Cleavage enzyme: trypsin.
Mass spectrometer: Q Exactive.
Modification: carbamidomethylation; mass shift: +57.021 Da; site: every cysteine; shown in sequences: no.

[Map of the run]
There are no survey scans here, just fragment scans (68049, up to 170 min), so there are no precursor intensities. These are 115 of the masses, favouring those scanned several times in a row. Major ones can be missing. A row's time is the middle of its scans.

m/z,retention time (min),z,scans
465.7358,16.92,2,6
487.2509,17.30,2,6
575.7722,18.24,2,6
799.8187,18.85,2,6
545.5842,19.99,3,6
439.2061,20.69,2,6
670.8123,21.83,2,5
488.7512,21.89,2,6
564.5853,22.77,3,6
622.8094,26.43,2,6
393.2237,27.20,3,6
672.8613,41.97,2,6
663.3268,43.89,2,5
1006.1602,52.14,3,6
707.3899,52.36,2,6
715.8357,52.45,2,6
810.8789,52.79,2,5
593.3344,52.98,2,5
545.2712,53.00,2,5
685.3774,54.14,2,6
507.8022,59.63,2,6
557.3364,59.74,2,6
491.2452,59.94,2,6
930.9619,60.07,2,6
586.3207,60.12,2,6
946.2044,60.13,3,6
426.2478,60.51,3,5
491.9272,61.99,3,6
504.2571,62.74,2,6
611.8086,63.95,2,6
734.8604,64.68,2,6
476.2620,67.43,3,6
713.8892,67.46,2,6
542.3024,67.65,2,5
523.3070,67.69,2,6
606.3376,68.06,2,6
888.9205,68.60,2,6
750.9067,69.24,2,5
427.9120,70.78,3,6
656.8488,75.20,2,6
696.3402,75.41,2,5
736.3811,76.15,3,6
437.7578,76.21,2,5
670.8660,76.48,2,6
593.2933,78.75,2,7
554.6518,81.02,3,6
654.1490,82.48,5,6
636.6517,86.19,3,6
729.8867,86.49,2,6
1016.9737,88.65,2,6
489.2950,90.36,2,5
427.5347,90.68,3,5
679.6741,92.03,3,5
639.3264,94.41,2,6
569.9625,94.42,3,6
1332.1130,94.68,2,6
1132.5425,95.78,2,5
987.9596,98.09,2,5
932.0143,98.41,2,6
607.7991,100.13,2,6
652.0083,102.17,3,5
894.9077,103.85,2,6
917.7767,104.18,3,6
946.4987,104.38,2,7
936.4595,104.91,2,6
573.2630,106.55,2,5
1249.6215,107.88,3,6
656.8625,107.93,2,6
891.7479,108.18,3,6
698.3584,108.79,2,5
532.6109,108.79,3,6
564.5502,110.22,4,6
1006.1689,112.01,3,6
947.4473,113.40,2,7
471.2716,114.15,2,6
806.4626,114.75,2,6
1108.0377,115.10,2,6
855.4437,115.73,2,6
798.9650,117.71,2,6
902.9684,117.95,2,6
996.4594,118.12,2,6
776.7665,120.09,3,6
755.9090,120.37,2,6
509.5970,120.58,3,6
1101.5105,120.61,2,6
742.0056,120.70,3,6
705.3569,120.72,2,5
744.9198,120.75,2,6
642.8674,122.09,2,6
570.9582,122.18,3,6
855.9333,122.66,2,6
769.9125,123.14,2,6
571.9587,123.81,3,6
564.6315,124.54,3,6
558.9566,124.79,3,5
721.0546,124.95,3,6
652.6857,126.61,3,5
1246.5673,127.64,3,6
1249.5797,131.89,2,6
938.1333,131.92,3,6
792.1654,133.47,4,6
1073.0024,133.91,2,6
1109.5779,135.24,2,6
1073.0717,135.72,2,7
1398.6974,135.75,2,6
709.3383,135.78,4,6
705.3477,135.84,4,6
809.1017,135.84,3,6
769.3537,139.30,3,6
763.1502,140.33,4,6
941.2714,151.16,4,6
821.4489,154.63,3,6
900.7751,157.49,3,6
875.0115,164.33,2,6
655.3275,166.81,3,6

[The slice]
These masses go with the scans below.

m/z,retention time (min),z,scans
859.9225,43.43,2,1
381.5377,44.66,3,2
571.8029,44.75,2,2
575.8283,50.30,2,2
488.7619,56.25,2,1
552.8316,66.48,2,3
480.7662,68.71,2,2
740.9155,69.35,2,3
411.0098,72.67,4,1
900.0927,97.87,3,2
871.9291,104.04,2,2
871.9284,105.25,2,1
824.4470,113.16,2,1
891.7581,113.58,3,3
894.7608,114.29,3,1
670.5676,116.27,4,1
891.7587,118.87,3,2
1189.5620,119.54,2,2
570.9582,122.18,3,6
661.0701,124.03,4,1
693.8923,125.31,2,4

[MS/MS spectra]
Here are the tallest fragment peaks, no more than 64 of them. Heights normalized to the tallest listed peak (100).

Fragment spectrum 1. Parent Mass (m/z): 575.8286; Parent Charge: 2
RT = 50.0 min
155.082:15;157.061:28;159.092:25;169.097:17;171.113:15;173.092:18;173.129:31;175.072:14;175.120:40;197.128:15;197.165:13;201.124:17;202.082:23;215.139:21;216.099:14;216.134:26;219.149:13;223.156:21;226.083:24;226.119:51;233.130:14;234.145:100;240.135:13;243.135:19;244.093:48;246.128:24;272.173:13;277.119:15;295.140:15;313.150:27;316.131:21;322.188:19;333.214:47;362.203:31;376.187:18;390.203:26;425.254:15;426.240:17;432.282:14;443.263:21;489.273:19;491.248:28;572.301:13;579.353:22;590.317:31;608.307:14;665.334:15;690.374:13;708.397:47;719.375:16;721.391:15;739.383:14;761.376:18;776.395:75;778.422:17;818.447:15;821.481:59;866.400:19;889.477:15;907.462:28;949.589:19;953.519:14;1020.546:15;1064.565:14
Interpretation: SNKLEFVVSK [99%]
Annotation:
y2 234.145
y3 333.214
y4 432.282
y5 579.353
y6 708.397
y7 821.481
y8 949.589
b2 202.082
b4 443.263
b5 572.301
b6 719.375
b7 818.447
y2-H2O 216.134
y6-H2O 690.374
b3-NH3 313.150
b4-H2O 425.254
b4-NH3 426.240
int(EFV) 376.187
int(LEF) 390.203
int(LEFV) 489.273

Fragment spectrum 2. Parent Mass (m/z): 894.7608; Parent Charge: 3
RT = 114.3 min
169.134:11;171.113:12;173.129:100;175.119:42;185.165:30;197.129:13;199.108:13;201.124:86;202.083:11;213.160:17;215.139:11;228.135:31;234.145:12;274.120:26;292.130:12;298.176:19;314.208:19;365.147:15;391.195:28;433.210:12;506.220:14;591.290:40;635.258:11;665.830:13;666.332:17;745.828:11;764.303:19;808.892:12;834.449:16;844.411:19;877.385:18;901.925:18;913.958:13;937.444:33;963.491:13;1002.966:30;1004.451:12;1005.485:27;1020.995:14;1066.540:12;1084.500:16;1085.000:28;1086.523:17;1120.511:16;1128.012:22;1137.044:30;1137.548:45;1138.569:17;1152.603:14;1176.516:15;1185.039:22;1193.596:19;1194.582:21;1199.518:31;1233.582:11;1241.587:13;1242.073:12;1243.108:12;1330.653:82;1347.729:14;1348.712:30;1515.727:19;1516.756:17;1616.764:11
Interpretation: SLLNSYMADATGQPLDKIEEDTDR [99%]
Annotation:
y1 175.119
y3 391.195
y4 506.220
y5 635.258
y6 764.303
y7 877.385
y8 1005.485
y9 1120.511
y10 1233.582
y11 1330.653
y11++ 665.830
y13 1515.727
y14 1616.764
y14++ 808.892
y15++ 844.411
y16++ 901.925
y17++ 937.444
y18++ 1002.966
y19++ 1084.500
y20++ 1128.012
y21++ 1185.039
y22++ 1241.587
b2 201.124
b3 314.208
y21-NH3++ 1176.516
b21-H2O++ 1137.548
a2 173.129
int(NS) 202.083
int(LN) 228.135
int(NSY) 365.147
y11++ isotope 666.332
y19++ isotope 1085.000

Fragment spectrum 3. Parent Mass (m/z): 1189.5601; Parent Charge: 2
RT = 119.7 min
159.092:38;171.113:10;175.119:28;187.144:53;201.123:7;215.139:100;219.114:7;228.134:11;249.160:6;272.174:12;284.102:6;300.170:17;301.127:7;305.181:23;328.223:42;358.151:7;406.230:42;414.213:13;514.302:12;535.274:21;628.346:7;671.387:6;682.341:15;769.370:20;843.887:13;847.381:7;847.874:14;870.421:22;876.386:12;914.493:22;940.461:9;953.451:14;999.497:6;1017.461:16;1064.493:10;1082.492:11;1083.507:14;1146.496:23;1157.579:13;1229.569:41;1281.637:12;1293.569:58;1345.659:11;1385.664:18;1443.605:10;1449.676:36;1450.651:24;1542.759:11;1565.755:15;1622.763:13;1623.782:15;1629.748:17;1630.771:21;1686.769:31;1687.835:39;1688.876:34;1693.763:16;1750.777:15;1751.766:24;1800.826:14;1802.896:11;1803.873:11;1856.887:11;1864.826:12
Interpretation: not identified

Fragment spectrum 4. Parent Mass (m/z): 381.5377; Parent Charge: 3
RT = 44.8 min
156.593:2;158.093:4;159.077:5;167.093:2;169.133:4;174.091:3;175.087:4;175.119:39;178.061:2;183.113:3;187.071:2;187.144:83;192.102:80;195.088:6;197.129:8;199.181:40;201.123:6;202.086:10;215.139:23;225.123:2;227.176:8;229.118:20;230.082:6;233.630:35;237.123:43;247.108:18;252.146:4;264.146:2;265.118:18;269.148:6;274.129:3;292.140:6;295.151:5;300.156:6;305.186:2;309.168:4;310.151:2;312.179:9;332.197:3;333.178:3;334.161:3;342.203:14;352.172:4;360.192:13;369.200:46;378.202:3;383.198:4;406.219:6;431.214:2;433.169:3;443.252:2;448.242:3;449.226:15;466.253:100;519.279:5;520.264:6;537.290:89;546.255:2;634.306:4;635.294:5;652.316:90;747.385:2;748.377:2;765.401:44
Interpretation: YTIIDAPGHR [99%]
Annotation:
y1 175.119
y2 312.179
y2++ 156.593
y3 369.200
y4 466.253
y4++ 233.630
y5 537.290
y5++ 269.148
y6 652.316
y7 765.401
b2 265.118
b3 378.202
y1-NH3 158.093
y2-NH3 295.151
y3-NH3 352.172
y4-H2O 448.242
y4-NH3 449.226
y5-NH3 520.264
y6-H2O 634.306
y6-NH3 635.294
y7-H2O 747.385
y7-NH3 748.377
b2-H2O 247.108
b3-H2O 360.192
a2 237.123
int(DA-CO) 159.077
int(GH-CO) 167.093
int(DA) 187.071
int(TI-CO) 187.144
int(GH) 195.088
int(TI-H2O) 197.129
int(II-CO) 199.181
int(ID-CO) 201.123
int(TI) 215.139
int(II) 227.176
int(ID) 229.118
int(PGH) 292.140
int(IDA) 300.156
int(IID) 342.203
int(TIID) 443.252

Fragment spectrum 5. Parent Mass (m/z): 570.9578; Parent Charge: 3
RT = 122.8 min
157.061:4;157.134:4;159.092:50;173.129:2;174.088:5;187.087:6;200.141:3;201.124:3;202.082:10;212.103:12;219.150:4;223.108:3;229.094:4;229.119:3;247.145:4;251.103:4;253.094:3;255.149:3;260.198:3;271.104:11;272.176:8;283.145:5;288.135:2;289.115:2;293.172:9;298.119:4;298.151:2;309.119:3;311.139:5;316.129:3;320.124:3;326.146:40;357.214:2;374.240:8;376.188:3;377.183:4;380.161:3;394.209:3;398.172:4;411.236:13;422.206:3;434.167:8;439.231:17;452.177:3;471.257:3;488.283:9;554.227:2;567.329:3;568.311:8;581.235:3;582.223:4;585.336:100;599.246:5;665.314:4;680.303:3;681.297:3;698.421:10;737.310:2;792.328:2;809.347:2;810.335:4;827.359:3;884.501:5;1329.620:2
Interpretation: NSSYFVEWIPNNIK [99%]
Annotation:
y2 260.198
y3 374.240
y4 488.283
y5 585.336
y5++ 293.172
y6 698.421
y7 884.501
b2 202.082
b3 289.115
b4 452.177
b5 599.246
b7 827.359
y3-NH3 357.214
y4-NH3 471.257
y5-NH3 568.311
b3-H2O 271.104
b4-H2O 434.167
b5-H2O 581.235
b5-NH3 582.223
b6-H2O 680.303
b7-H2O 809.347
b7-NH3 810.335
a2 174.088
int(VE-CO) 201.124
int(PN) 212.103
int(FV-CO) 219.150
int(SY-CO) 223.108
int(NN) 229.094
int(VE) 229.119
int(FV) 247.145
int(SY) 251.103
int(YF-CO) 283.145
int(EW-CO) 288.135
int(EW-H2O) 298.119
int(YF) 311.139
int(EW) 316.129
int(PNN) 326.146
int(FVE) 376.188
int(SYF-H2O) 380.161
int(SYF) 398.172
int(IPNN) 439.231
imm W 159.092

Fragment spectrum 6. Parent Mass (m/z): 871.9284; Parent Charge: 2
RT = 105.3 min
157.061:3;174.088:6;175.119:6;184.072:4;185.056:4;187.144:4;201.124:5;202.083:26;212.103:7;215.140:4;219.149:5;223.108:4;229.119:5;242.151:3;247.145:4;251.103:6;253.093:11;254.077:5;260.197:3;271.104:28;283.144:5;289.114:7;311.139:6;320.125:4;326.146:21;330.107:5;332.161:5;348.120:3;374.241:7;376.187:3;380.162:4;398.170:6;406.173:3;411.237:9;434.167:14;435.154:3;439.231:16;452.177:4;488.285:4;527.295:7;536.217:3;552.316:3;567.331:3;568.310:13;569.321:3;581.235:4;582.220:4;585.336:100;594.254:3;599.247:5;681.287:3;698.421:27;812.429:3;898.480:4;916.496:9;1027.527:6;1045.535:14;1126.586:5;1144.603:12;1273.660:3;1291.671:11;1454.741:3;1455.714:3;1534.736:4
Relative to scan 5, this peptide measures about 31.99 Da heavier. Recurring here: that scan's b3, b4, b5, y2, y3, y4, y5 and y6. Shifted by that mass: scan 5's y7 to 916.496.
Interpretation: NSSYFVEW(diox)IPNNIK [90%]
Annotation:
y2 260.197
y3 374.241
y4 488.285
y5 585.336
y6 698.421
y7 916.496
y8 1045.535
y9 1144.603
y10 1291.671
y11 1454.741
b2 202.083
b3 289.114
b4 452.177
b5 599.247
y5-NH3 568.310
y8-H2O 1027.527
y9-H2O 1126.586
y10-H2O 1273.660
b2-H2O 184.072
b2-NH3 185.056
b3-H2O 271.104
b4-H2O 434.167
b4-NH3 435.154
b5-H2O 581.235
b5-NH3 582.220
b6-NH3 681.287
a2 174.088
int(VE-CO) 201.124
int(PN) 212.103
int(FV-CO) 219.149
int(SY-CO) 223.108
int(VE) 229.119
int(FV) 247.145
int(SY) 251.103
int(YF-CO) 283.144
int(YF) 311.139
int(EW(diox)-CO) 320.125
int(PNN) 326.146
int(EW(diox)-H2O) 330.107
int(W(diox)I) 332.161
int(EW(diox)) 348.120
int(FVE) 376.187
int(SYF-H2O) 380.162
int(SYF) 398.170
int(IPNN) 439.231
int(FVEW(diox)) 594.254

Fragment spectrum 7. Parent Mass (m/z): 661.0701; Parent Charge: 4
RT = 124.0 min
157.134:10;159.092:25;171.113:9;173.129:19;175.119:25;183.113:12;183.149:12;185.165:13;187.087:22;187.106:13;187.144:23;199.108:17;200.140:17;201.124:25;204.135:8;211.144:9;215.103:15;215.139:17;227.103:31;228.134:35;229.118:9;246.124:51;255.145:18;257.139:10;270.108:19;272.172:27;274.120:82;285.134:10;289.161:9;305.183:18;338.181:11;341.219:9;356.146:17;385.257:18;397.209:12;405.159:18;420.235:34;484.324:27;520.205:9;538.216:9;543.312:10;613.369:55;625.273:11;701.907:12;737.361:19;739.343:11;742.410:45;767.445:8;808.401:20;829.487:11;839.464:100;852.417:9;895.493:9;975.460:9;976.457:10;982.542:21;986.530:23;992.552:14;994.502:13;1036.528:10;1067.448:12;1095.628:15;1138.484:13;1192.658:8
Interpretation: SWMAAQDQPHENFIFPEEVLPR [90%]
Annotation:
y1 175.119
y2 272.172
y3 385.257
y4 484.324
y5 613.369
y6 742.410
y7 839.464
y7++ 420.235
y8 986.530
b2 274.120
b3 405.159
y2-NH3 255.145
a2 246.124
int(LP-CO) 183.149
int(PE-CO) 199.108
int(EV-CO) 201.124
int(LP) 211.144
int(PE) 227.103
int(EV) 229.118
int(PEE) 356.146
int(PHENF) 625.273
imm W 159.092

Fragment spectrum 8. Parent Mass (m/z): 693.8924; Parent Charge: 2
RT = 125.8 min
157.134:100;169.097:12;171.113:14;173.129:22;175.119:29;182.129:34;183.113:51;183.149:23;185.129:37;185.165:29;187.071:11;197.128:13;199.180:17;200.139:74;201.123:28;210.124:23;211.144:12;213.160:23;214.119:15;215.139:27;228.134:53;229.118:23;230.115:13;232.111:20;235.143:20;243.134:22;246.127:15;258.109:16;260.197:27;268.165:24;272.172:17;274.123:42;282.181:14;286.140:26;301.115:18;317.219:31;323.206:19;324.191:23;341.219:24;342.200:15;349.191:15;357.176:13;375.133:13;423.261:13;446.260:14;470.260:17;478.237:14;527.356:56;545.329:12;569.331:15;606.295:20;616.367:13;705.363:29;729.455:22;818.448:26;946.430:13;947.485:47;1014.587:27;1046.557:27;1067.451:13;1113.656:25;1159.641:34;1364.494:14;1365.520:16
Interpretation: QVLVEIVQEAMK [99%]
Annotation:
y3 349.191
y4 478.237
y5 606.295
y6 705.363
y7 818.448
y8 947.485
y9 1046.557
y10 1159.641
b2 228.134
b3 341.219
b5 569.331
b2-H2O 210.124
b3-H2O 323.206
b3-NH3 324.191
b4-NH3 423.261
a2 200.139
int(LVE) 342.200
int(VQE) 357.176
int(EIVQ) 470.260

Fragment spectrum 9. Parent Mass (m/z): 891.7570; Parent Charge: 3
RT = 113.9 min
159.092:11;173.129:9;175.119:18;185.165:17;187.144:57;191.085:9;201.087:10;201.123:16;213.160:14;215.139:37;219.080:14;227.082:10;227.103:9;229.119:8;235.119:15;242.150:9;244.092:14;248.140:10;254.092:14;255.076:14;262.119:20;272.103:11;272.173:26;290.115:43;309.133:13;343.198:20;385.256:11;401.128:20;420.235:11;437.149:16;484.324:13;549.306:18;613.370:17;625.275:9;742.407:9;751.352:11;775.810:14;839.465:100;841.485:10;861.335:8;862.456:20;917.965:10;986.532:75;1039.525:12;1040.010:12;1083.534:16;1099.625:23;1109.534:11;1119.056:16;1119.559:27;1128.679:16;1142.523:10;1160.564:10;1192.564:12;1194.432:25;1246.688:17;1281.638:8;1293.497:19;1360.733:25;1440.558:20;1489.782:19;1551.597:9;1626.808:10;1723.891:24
Against scan 7, this peptide measures about 32.00 Da heavier. The peaks in common include scan 7's y2, y3, y4, y5, y6, y7, y7++ and y8. Moved by the same mass: scan 7's b3 to 437.149.
Interpretation: SW(ox)M(ox)AAQDQPHENFIFPEEVLPR [75%]
Annotation:
y1 175.119
y2 272.173
y3 385.256
y4 484.324
y5 613.370
y6 742.407
y7 839.465
y7++ 420.235
y8 986.532
y9 1099.625
y10 1246.688
y11 1360.733
y12 1489.782
y13 1626.808
y14 1723.891
y14++ 862.456
y18++ 1083.534
y19++ 1119.056
y20++ 1192.564
b2 290.115
b3 437.149
y15-NH3++ 917.965
b2-H2O 272.103
a2 262.119
int(VL-CO) 185.165
int(M(ox)A-CO) 191.085
int(EV-CO) 201.123
int(VL) 213.160
int(M(ox)A) 219.080
int(PE) 227.103
int(EV) 229.119
int(PH) 235.119
int(QD) 244.092
int(PHENF) 625.275
imm W 159.092
y19++ isotope 1119.559

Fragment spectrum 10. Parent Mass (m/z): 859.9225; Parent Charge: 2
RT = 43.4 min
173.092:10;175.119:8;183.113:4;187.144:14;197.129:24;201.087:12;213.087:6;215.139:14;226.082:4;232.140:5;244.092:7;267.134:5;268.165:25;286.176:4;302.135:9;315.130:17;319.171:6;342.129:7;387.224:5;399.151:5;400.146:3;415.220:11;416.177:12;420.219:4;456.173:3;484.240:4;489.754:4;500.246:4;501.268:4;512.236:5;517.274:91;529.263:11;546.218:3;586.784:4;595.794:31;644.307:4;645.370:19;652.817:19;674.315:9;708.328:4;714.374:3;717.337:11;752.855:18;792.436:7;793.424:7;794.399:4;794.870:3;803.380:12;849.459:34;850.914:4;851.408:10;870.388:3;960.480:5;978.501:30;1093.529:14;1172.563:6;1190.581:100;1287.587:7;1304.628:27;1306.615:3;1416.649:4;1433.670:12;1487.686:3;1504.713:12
Interpretation: ITAENPDEGFKPTSGR [99%]
Annotation:
y1 175.119
y2 232.140
y3 319.171
y4 420.219
y5 517.274
y6 645.370
y7 792.436
y8 849.459
y9 978.501
y9++ 489.754
y10 1093.529
y11 1190.581
y11++ 595.794
y12 1304.628
y12++ 652.817
y13 1433.670
y13++ 717.337
y14 1504.713
y14++ 752.855
y15++ 803.380
b2 215.139
b3 286.176
b4 415.220
b5 529.263
b8 870.388
y5-NH3 500.246
y11-H2O 1172.563
y11-H2O++ 586.784
y12-NH3 1287.587
y12-NH3++ 644.307
y13-NH3 1416.649
y13-H2O++ 708.328
y15-NH3++ 794.870
b2-H2O 197.129
b3-H2O 268.165
b5-NH3 512.236
a2 187.144
a4 387.224
a5 501.268
prec-H2O++ 850.914
prec-NH3++ 851.408
int(TA) 173.092
int(AE) 201.087
int(PD) 213.087
int(EN-H2O) 226.082
int(EN) 244.092
int(TAE) 302.135
int(AEN) 315.130
int(PDE) 342.129
int(PDEG) 399.151
int(TAEN) 416.177
int(ENPD) 456.173
int(PDEGF) 546.218
int(PDEGFK) 674.315

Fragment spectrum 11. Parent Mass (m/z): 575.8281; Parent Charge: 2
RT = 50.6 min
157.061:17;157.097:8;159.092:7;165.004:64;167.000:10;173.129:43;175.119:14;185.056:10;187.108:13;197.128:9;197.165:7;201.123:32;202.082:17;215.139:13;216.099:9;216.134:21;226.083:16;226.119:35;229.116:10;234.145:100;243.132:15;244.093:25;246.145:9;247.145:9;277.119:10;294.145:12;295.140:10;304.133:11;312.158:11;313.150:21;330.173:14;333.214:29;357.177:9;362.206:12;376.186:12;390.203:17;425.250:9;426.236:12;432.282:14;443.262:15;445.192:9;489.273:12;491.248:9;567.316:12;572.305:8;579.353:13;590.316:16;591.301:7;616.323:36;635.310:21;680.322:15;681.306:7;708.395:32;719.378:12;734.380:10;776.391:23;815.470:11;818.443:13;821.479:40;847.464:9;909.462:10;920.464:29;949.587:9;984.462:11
The same precursor as scan 1. Recurring here: scan 1's b6, b7, y2, y3, y4, y5, y6 and y7.
Interpretation: SNKLEFVVSK [99%]
Annotation:
y2 234.145
y3 333.214
y4 432.282
y5 579.353
y6 708.395
y7 821.479
b2 202.082
b4 443.262
b5 572.305
b6 719.378
b7 818.443
y2-H2O 216.134
b2-NH3 185.056
b3-NH3 313.150
b4-H2O 425.250
b4-NH3 426.236
prec-NH3++ 567.316
int(EFV) 376.186
int(LEF) 390.203
int(LEFV) 489.273

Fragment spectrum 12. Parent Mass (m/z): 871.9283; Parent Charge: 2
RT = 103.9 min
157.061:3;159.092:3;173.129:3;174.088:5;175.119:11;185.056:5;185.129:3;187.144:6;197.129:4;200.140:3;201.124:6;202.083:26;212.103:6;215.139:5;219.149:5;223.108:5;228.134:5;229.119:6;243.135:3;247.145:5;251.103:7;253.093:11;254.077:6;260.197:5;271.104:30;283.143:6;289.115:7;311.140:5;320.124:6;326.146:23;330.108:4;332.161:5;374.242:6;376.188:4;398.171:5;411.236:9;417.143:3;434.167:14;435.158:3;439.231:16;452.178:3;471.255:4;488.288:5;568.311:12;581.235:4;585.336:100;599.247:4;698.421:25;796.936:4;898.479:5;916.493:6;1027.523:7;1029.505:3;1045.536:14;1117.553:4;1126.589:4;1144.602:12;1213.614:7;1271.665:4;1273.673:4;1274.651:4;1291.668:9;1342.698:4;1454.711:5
Same precursor as scan 6. Shared peaks include scan 6's y3, y4, y5, y6, y7, y8, y9 and y10.
Interpretation: NSSYFVEW(diox)IPNNIK [90%]
Annotation:
y2 260.197
y3 374.242
y4 488.288
y5 585.336
y6 698.421
y7 916.493
y8 1045.536
y9 1144.602
y10 1291.668
b2 202.083
b3 289.115
b4 452.178
b5 599.247
y4-NH3 471.255
y5-NH3 568.311
y8-H2O 1027.523
y9-H2O 1126.589
y10-NH3 1274.651
b2-NH3 185.056
b3-H2O 271.104
b4-H2O 434.167
b5-H2O 581.235
a2 174.088
int(NI-CO) 200.140
int(VE-CO) 201.124
int(PN) 212.103
int(FV-CO) 219.149
int(SY-CO) 223.108
int(NI) 228.134
int(VE) 229.119
int(FV) 247.145
int(SY) 251.103
int(YF-CO) 283.143
int(YF) 311.140
int(PNN) 326.146
int(W(diox)I) 332.161
int(FVE) 376.188
int(SYF) 398.171
int(IPNN) 439.231
imm W 159.092

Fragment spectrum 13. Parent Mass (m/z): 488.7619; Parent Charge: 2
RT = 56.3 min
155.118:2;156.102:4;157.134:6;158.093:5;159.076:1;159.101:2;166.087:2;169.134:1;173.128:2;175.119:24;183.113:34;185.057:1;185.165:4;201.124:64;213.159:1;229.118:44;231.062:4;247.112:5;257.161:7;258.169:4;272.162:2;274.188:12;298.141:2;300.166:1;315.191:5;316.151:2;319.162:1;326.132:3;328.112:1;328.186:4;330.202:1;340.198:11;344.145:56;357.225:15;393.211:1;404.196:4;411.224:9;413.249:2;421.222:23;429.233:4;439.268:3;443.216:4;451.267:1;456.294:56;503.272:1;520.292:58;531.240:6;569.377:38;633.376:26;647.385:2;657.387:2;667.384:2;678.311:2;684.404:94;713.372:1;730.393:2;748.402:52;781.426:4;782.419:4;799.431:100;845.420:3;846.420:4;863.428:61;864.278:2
Interpretation: IDDIVM(ox)VR [99%]
Annotation:
y1 175.119
y2 274.188
y3 421.222
y4 520.292
y5 633.376
y6 748.402
y7 863.428
b2 229.118
b3 344.145
y1-NH3 158.093
y2-NH3 257.161
y3-CH4SO 357.225
y3-NH3 404.196
y4-CH4SO 456.294
y5-CH4SO 569.377
y6-CH4SO 684.404
y6-H2O 730.393
y7-CH4SO 799.431
y7-H2O 845.420
b3-H2O 326.132
a2 201.124
a3 316.151
int(IV-CO) 185.165
int(IV) 213.159
int(DD) 231.062
int(VM(ox)) 247.112
int(DIV) 328.186
int(DDIV) 443.216
y7-H2O isotope 846.420

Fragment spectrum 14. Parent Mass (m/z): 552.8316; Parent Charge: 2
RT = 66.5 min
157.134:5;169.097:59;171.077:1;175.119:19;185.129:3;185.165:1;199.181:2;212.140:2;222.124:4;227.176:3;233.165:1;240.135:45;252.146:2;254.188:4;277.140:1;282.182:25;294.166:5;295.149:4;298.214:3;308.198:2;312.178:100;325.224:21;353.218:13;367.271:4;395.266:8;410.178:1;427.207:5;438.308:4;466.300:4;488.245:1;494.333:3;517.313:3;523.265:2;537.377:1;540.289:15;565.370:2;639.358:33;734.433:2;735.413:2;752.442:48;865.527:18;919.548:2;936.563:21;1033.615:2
Interpretation: unassigned

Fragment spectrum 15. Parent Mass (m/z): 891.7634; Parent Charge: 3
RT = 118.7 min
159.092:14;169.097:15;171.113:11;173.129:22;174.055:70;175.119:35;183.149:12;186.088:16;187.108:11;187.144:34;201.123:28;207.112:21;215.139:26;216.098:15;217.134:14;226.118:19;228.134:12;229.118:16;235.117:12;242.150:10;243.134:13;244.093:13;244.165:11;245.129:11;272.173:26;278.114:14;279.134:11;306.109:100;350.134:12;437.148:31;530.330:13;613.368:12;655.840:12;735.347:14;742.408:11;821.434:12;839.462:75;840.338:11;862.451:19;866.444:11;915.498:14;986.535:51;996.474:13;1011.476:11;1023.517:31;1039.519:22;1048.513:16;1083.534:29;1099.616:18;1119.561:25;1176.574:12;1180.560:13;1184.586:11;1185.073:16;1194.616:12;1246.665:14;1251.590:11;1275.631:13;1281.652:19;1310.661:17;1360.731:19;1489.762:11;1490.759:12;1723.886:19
Against scan 7, this peptide measures about 32.02 Da heavier. Recurring here: scan 7's y1, y2, y5, y6, y7 and y8.
Interpretation: SW(diox)MAAQDQPHENFIFPEEVLPR [85%]
Annotation:
y1 175.119
y2 272.173
y5 613.368
y6 742.408
y7 839.462
y8 986.535
y9 1099.616
y11 1360.731
y12 1489.762
y14 1723.886
y14++ 862.451
y18++ 1083.534
y20++ 1184.586
b2 306.109
b3 437.148
y17-NH3++ 1039.519
a2 278.114
int(EV-CO) 201.123
int(QD-CO) 216.098
int(FP-CO) 217.134
int(QP) 226.118
int(EV) 229.118
int(PH) 235.117
int(QD) 244.093
int(FP) 245.129
imm W 159.092
y12 isotope 1490.759

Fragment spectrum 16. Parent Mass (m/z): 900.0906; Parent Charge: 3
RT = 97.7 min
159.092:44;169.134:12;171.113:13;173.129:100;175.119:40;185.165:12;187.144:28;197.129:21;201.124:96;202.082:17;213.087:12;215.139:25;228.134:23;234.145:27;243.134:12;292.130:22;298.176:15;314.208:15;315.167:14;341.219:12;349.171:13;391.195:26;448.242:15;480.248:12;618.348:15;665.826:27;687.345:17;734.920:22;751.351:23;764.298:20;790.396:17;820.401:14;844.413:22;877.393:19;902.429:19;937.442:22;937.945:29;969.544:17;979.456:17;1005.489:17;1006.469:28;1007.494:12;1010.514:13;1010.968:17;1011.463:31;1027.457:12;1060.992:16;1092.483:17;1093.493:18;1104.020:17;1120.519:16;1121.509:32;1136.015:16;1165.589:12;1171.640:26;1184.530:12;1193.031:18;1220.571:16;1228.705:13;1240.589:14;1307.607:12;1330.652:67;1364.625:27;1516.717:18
Compared with scan 2, the neutral mass is about 15.99 Da heavier. Shared peaks include that scan's y3, y7, y8, y9, y11, y11++, y15++ and y17++. Moved by the same mass, divided by the ion's charge: scan 2's y18++ to 1010.968, y19++ to 1092.483, y20++ to 1136.015, y21++ to 1193.031.
Interpretation: SLLNSYM(ox)ADATGQPLDKIEEDTDR [99%]
Annotation:
y1 175.119
y3 391.195
y7 877.393
y8 1005.489
y9 1120.519
y11 1330.652
y11++ 665.826
y15++ 844.413
y17++ 937.442
y18++ 1010.968
y19++ 1092.483
y20++ 1136.015
y21++ 1193.031
b2 201.124
b3 314.208
y21-NH3++ 1184.530
b17-H2O++ 902.429
a2 173.129
int(NS) 202.082
int(IE-CO) 215.139
int(LN) 228.134
int(IE) 243.134
int(LNS) 315.167
int(LLN) 341.219
y17++ isotope 937.945
y18++ isotope 1011.463

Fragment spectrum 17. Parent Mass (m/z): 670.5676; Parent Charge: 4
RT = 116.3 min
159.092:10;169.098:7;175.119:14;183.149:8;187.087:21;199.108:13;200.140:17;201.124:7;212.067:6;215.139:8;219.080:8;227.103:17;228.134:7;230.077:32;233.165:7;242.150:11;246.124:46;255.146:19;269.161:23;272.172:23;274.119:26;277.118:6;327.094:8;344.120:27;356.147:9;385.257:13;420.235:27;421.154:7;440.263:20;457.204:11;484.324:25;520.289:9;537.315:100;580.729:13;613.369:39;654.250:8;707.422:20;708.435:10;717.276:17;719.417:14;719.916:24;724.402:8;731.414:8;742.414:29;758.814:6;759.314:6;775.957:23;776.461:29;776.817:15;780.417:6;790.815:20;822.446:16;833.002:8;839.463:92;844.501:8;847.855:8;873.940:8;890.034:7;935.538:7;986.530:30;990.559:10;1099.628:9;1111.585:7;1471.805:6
Against scan 7, this peptide measures about 37.99 Da heavier. The peaks in common include that scan's y2, y3, y4, y5, y6, y7, y7++ and y8.
Interpretation: SWM(ox)AAQDQPHENFIFPEEVLPR plus a sodium ion in place of a proton (+21.982 Da), site not determined [90%]
Annotation:
y1 175.119
y2 272.172
y3 385.257
y4 484.324
y5 613.369
y6 742.414
y7 839.463
y7++ 420.235
y8 986.530
b2 274.119
b3 421.154
b12++ 717.276
b13++ 790.815
y2-NH3 255.146
y6-H2O 724.402
a2 246.124
int(PE-CO) 199.108
int(M(ox)A) 219.080
int(PE) 227.103
int(PEE) 356.147
imm W 159.092

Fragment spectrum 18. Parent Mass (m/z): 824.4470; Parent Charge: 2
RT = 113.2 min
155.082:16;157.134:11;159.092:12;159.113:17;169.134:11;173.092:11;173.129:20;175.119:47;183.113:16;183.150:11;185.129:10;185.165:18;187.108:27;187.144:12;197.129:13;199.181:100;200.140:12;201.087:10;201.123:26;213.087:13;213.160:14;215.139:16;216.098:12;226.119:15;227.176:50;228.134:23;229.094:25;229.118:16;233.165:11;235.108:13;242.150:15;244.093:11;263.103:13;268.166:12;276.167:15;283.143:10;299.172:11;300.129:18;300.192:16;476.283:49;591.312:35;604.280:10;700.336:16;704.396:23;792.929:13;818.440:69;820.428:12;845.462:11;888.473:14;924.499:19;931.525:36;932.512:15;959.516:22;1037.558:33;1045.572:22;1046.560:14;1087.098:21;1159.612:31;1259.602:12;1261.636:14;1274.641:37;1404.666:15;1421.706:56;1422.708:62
Interpretation: IIFDNNLNIDSITR [99%]
Annotation:
y1 175.119
y2 276.167
y4 476.283
y5 591.312
y6 704.396
y7 818.440
y8 931.525
y9 1045.572
y10 1159.612
y11 1274.641
y12 1421.706
b2 227.176
y12-NH3 1404.666
b6-NH3 700.336
a2 199.181
int(SI-CO) 173.129
int(SI-H2O) 183.113
int(IT-CO) 187.144
int(IT-H2O) 197.129
int(NL-CO) 200.140
int(SI) 201.123
int(IT) 215.139
int(NL) 228.134
int(NN) 229.094
int(ID) 229.118
int(FD-CO) 235.108
int(FD) 263.103
y12 isotope 1422.708

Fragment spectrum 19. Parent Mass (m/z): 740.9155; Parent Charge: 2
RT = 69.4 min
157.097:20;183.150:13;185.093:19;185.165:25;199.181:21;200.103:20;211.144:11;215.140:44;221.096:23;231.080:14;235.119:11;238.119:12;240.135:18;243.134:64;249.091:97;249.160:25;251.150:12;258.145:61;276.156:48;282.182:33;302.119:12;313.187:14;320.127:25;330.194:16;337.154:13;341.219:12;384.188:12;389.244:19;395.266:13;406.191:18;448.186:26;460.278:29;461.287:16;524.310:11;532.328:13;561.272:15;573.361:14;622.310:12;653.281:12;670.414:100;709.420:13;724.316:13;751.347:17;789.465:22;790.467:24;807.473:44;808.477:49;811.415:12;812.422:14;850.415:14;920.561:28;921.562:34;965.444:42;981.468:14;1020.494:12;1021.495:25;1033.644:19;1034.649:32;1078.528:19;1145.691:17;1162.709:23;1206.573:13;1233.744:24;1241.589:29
Interpretation: M(ox)TAQLIHPIAIEK [99%]
Annotation:
y2 276.156
y3 389.244
y4 460.278
y5 573.361
y6 670.414
y7 807.473
y8 920.561
y9 1033.644
b2 249.091
b3 320.127
b4 448.186
b5 561.272
b7 811.415
y2-H2O 258.145
y7-H2O 789.465
b2-CH4SO 185.093
b2-H2O 231.080
b3-H2O 302.119
b4-CH4SO 384.188
a2 221.096
int(PIA) 282.182
int(AQL) 313.187
int(PIAI) 395.266
int(LIHP) 461.287
int(PIAIE) 524.310

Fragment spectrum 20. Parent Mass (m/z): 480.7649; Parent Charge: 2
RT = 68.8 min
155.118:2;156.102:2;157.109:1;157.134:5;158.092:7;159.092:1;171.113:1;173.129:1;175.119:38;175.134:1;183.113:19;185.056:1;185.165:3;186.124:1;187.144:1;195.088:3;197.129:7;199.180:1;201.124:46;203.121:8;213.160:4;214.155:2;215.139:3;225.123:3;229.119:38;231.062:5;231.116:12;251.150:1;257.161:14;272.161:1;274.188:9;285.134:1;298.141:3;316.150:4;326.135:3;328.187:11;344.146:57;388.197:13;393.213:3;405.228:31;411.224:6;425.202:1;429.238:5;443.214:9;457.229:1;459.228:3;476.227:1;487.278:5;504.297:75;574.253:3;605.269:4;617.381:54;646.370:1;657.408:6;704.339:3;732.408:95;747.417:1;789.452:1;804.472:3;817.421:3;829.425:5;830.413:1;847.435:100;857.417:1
Relative to scan 13, the neutral mass is about 15.99 Da lighter. Shared peaks include that scan's b2, b3, y1 and y2. Moved by the same mass: that scan's y3 to 405.228, y4 to 504.297, y5 to 617.381, y6 to 732.408, y7 to 847.435.
Interpretation: IDDIVMVR [99%]
Annotation:
y1 175.119
y2 274.188
y3 405.228
y4 504.297
y5 617.381
y6 732.408
y7 847.435
b2 229.119
b3 344.146
b4 457.229
y1-H2O 157.109
y1-NH3 158.092
y2-NH3 257.161
y3-NH3 388.197
y7-H2O 829.425
y7-NH3 830.413
b3-H2O 326.135
a2 201.124
a3 316.150
a4 429.238
int(IV-CO) 185.165
int(VM-CO) 203.121
int(IV) 213.160
int(DD) 231.062
int(VM) 231.116
int(DIV) 328.187
int(DDIV) 443.214
int(DIVM) 459.228

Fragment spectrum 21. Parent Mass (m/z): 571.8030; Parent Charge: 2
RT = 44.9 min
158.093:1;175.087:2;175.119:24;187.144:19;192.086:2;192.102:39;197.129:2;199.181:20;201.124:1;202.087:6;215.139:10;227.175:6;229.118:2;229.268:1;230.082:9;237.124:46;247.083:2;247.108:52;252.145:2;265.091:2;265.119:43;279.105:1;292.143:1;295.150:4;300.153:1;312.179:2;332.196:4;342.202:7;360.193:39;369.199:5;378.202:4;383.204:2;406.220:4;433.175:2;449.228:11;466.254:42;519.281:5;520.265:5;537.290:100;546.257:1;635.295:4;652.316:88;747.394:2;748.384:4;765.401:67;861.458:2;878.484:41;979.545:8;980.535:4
The same neutral mass as scan 4, at another charge and at about the same time. Recurring here: scan 4's b3, y1, y2, y3, y4, y5, y6 and y7.
Interpretation: YTIIDAPGHR [99%]
Annotation:
y1 175.119
y2 312.179
y3 369.199
y4 466.254
y5 537.290
y6 652.316
y7 765.401
y7++ 383.204
y8 878.484
b2 265.119
b3 378.202
y1-NH3 158.093
y2-NH3 295.150
y4-NH3 449.228
y5-NH3 520.265
y6-NH3 635.295
y7-H2O 747.394
y8-NH3 861.458
b2-H2O 247.108
b3-H2O 360.193
a2 237.124
int(TI-CO) 187.144
int(TI-H2O) 197.129
int(II-CO) 199.181
int(ID-CO) 201.124
int(TI) 215.139
int(II) 227.175
int(ID) 229.118
int(PGH) 292.143
int(IDA) 300.153
int(IID) 342.202

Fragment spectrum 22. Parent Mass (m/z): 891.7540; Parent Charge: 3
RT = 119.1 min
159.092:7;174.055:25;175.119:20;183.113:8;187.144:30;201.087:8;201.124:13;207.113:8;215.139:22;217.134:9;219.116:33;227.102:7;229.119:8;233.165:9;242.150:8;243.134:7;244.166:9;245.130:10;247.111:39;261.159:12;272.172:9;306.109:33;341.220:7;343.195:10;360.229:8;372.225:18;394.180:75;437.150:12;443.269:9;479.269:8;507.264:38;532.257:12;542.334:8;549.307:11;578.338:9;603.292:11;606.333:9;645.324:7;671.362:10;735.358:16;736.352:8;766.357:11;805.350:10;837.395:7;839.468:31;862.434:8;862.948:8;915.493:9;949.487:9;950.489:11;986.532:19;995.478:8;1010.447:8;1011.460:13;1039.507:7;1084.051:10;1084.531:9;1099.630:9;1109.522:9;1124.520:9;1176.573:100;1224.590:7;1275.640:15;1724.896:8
Interpretation: SW(diox)MAAQDQPHENFIFPEEVLPR [40%]
Annotation:
y1 175.119
y2 272.172
y7 839.468
y8 986.532
y9 1099.630
y14++ 862.434
b2 306.109
b3 437.150
y17-NH3++ 1039.507
imm W 159.092

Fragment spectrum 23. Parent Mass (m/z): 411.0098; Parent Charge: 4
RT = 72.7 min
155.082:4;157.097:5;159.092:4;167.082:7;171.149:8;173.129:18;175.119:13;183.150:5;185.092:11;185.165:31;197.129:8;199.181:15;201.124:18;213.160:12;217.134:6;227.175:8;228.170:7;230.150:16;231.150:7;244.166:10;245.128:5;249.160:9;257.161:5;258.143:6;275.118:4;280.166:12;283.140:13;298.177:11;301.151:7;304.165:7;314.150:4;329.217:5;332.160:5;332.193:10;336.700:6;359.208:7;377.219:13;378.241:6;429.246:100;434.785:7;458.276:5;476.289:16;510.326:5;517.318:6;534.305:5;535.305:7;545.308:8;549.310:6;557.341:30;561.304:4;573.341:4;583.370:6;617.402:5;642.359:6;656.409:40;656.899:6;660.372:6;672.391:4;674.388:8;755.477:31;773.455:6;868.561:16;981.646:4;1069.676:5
Interpretation: VSKFPTILVVKPGQK [99%]
Annotation:
y3 332.193
y4 429.246
y5 557.341
y6 656.409
y7 755.477
y7++ 378.241
y8 868.561
y8++ 434.785
y9 981.646
b5++ 280.166
b6 660.372
b7 773.455
y2-H2O 257.161
y2-NH3 258.143
b3-NH3 298.177
b6-H2O 642.359
int(PG) 155.082
int(LV-CO) 185.165
int(IL-CO) 199.181
int(LV) 213.160
int(FP-CO) 217.134
int(IL) 227.175
int(VK) 228.170
int(FP) 245.128
int(PGQ) 283.140

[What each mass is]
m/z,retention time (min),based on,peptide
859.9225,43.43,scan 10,ITAENPDEGFKPTSGR
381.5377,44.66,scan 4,YTIIDAPGHR
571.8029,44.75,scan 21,YTIIDAPGHR
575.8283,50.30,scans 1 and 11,SNKLEFVVSK
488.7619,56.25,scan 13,IDDIVM(ox)VR
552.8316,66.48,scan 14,no label
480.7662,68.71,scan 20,IDDIVMVR
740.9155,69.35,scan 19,M(ox)TAQLIHPIAIEK
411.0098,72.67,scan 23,VSKFPTILVVKPGQK
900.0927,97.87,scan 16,SLLNSYM(ox)ADATGQPLDKIEEDTDR
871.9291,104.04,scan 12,NSSYFVEW(diox)IPNNIK
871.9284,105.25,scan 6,NSSYFVEW(diox)IPNNIK
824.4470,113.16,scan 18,IIFDNNLNIDSITR
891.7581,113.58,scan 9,SW(ox)M(ox)AAQDQPHENFIFPEEVLPR (uncertain)
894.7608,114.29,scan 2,SLLNSYMADATGQPLDKIEEDTDR
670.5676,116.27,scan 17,"SWM(ox)AAQDQPHENFIFPEEVLPR, carrying a sodium ion in place of a proton (+21.982 Da) at an undetermined site"
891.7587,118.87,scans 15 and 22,SW(diox)MAAQDQPHENFIFPEEVLPR
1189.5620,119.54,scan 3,no label
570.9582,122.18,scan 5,NSSYFVEWIPNNIK
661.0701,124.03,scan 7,SWMAAQDQPHENFIFPEEVLPR
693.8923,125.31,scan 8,QVLVEIVQEAMK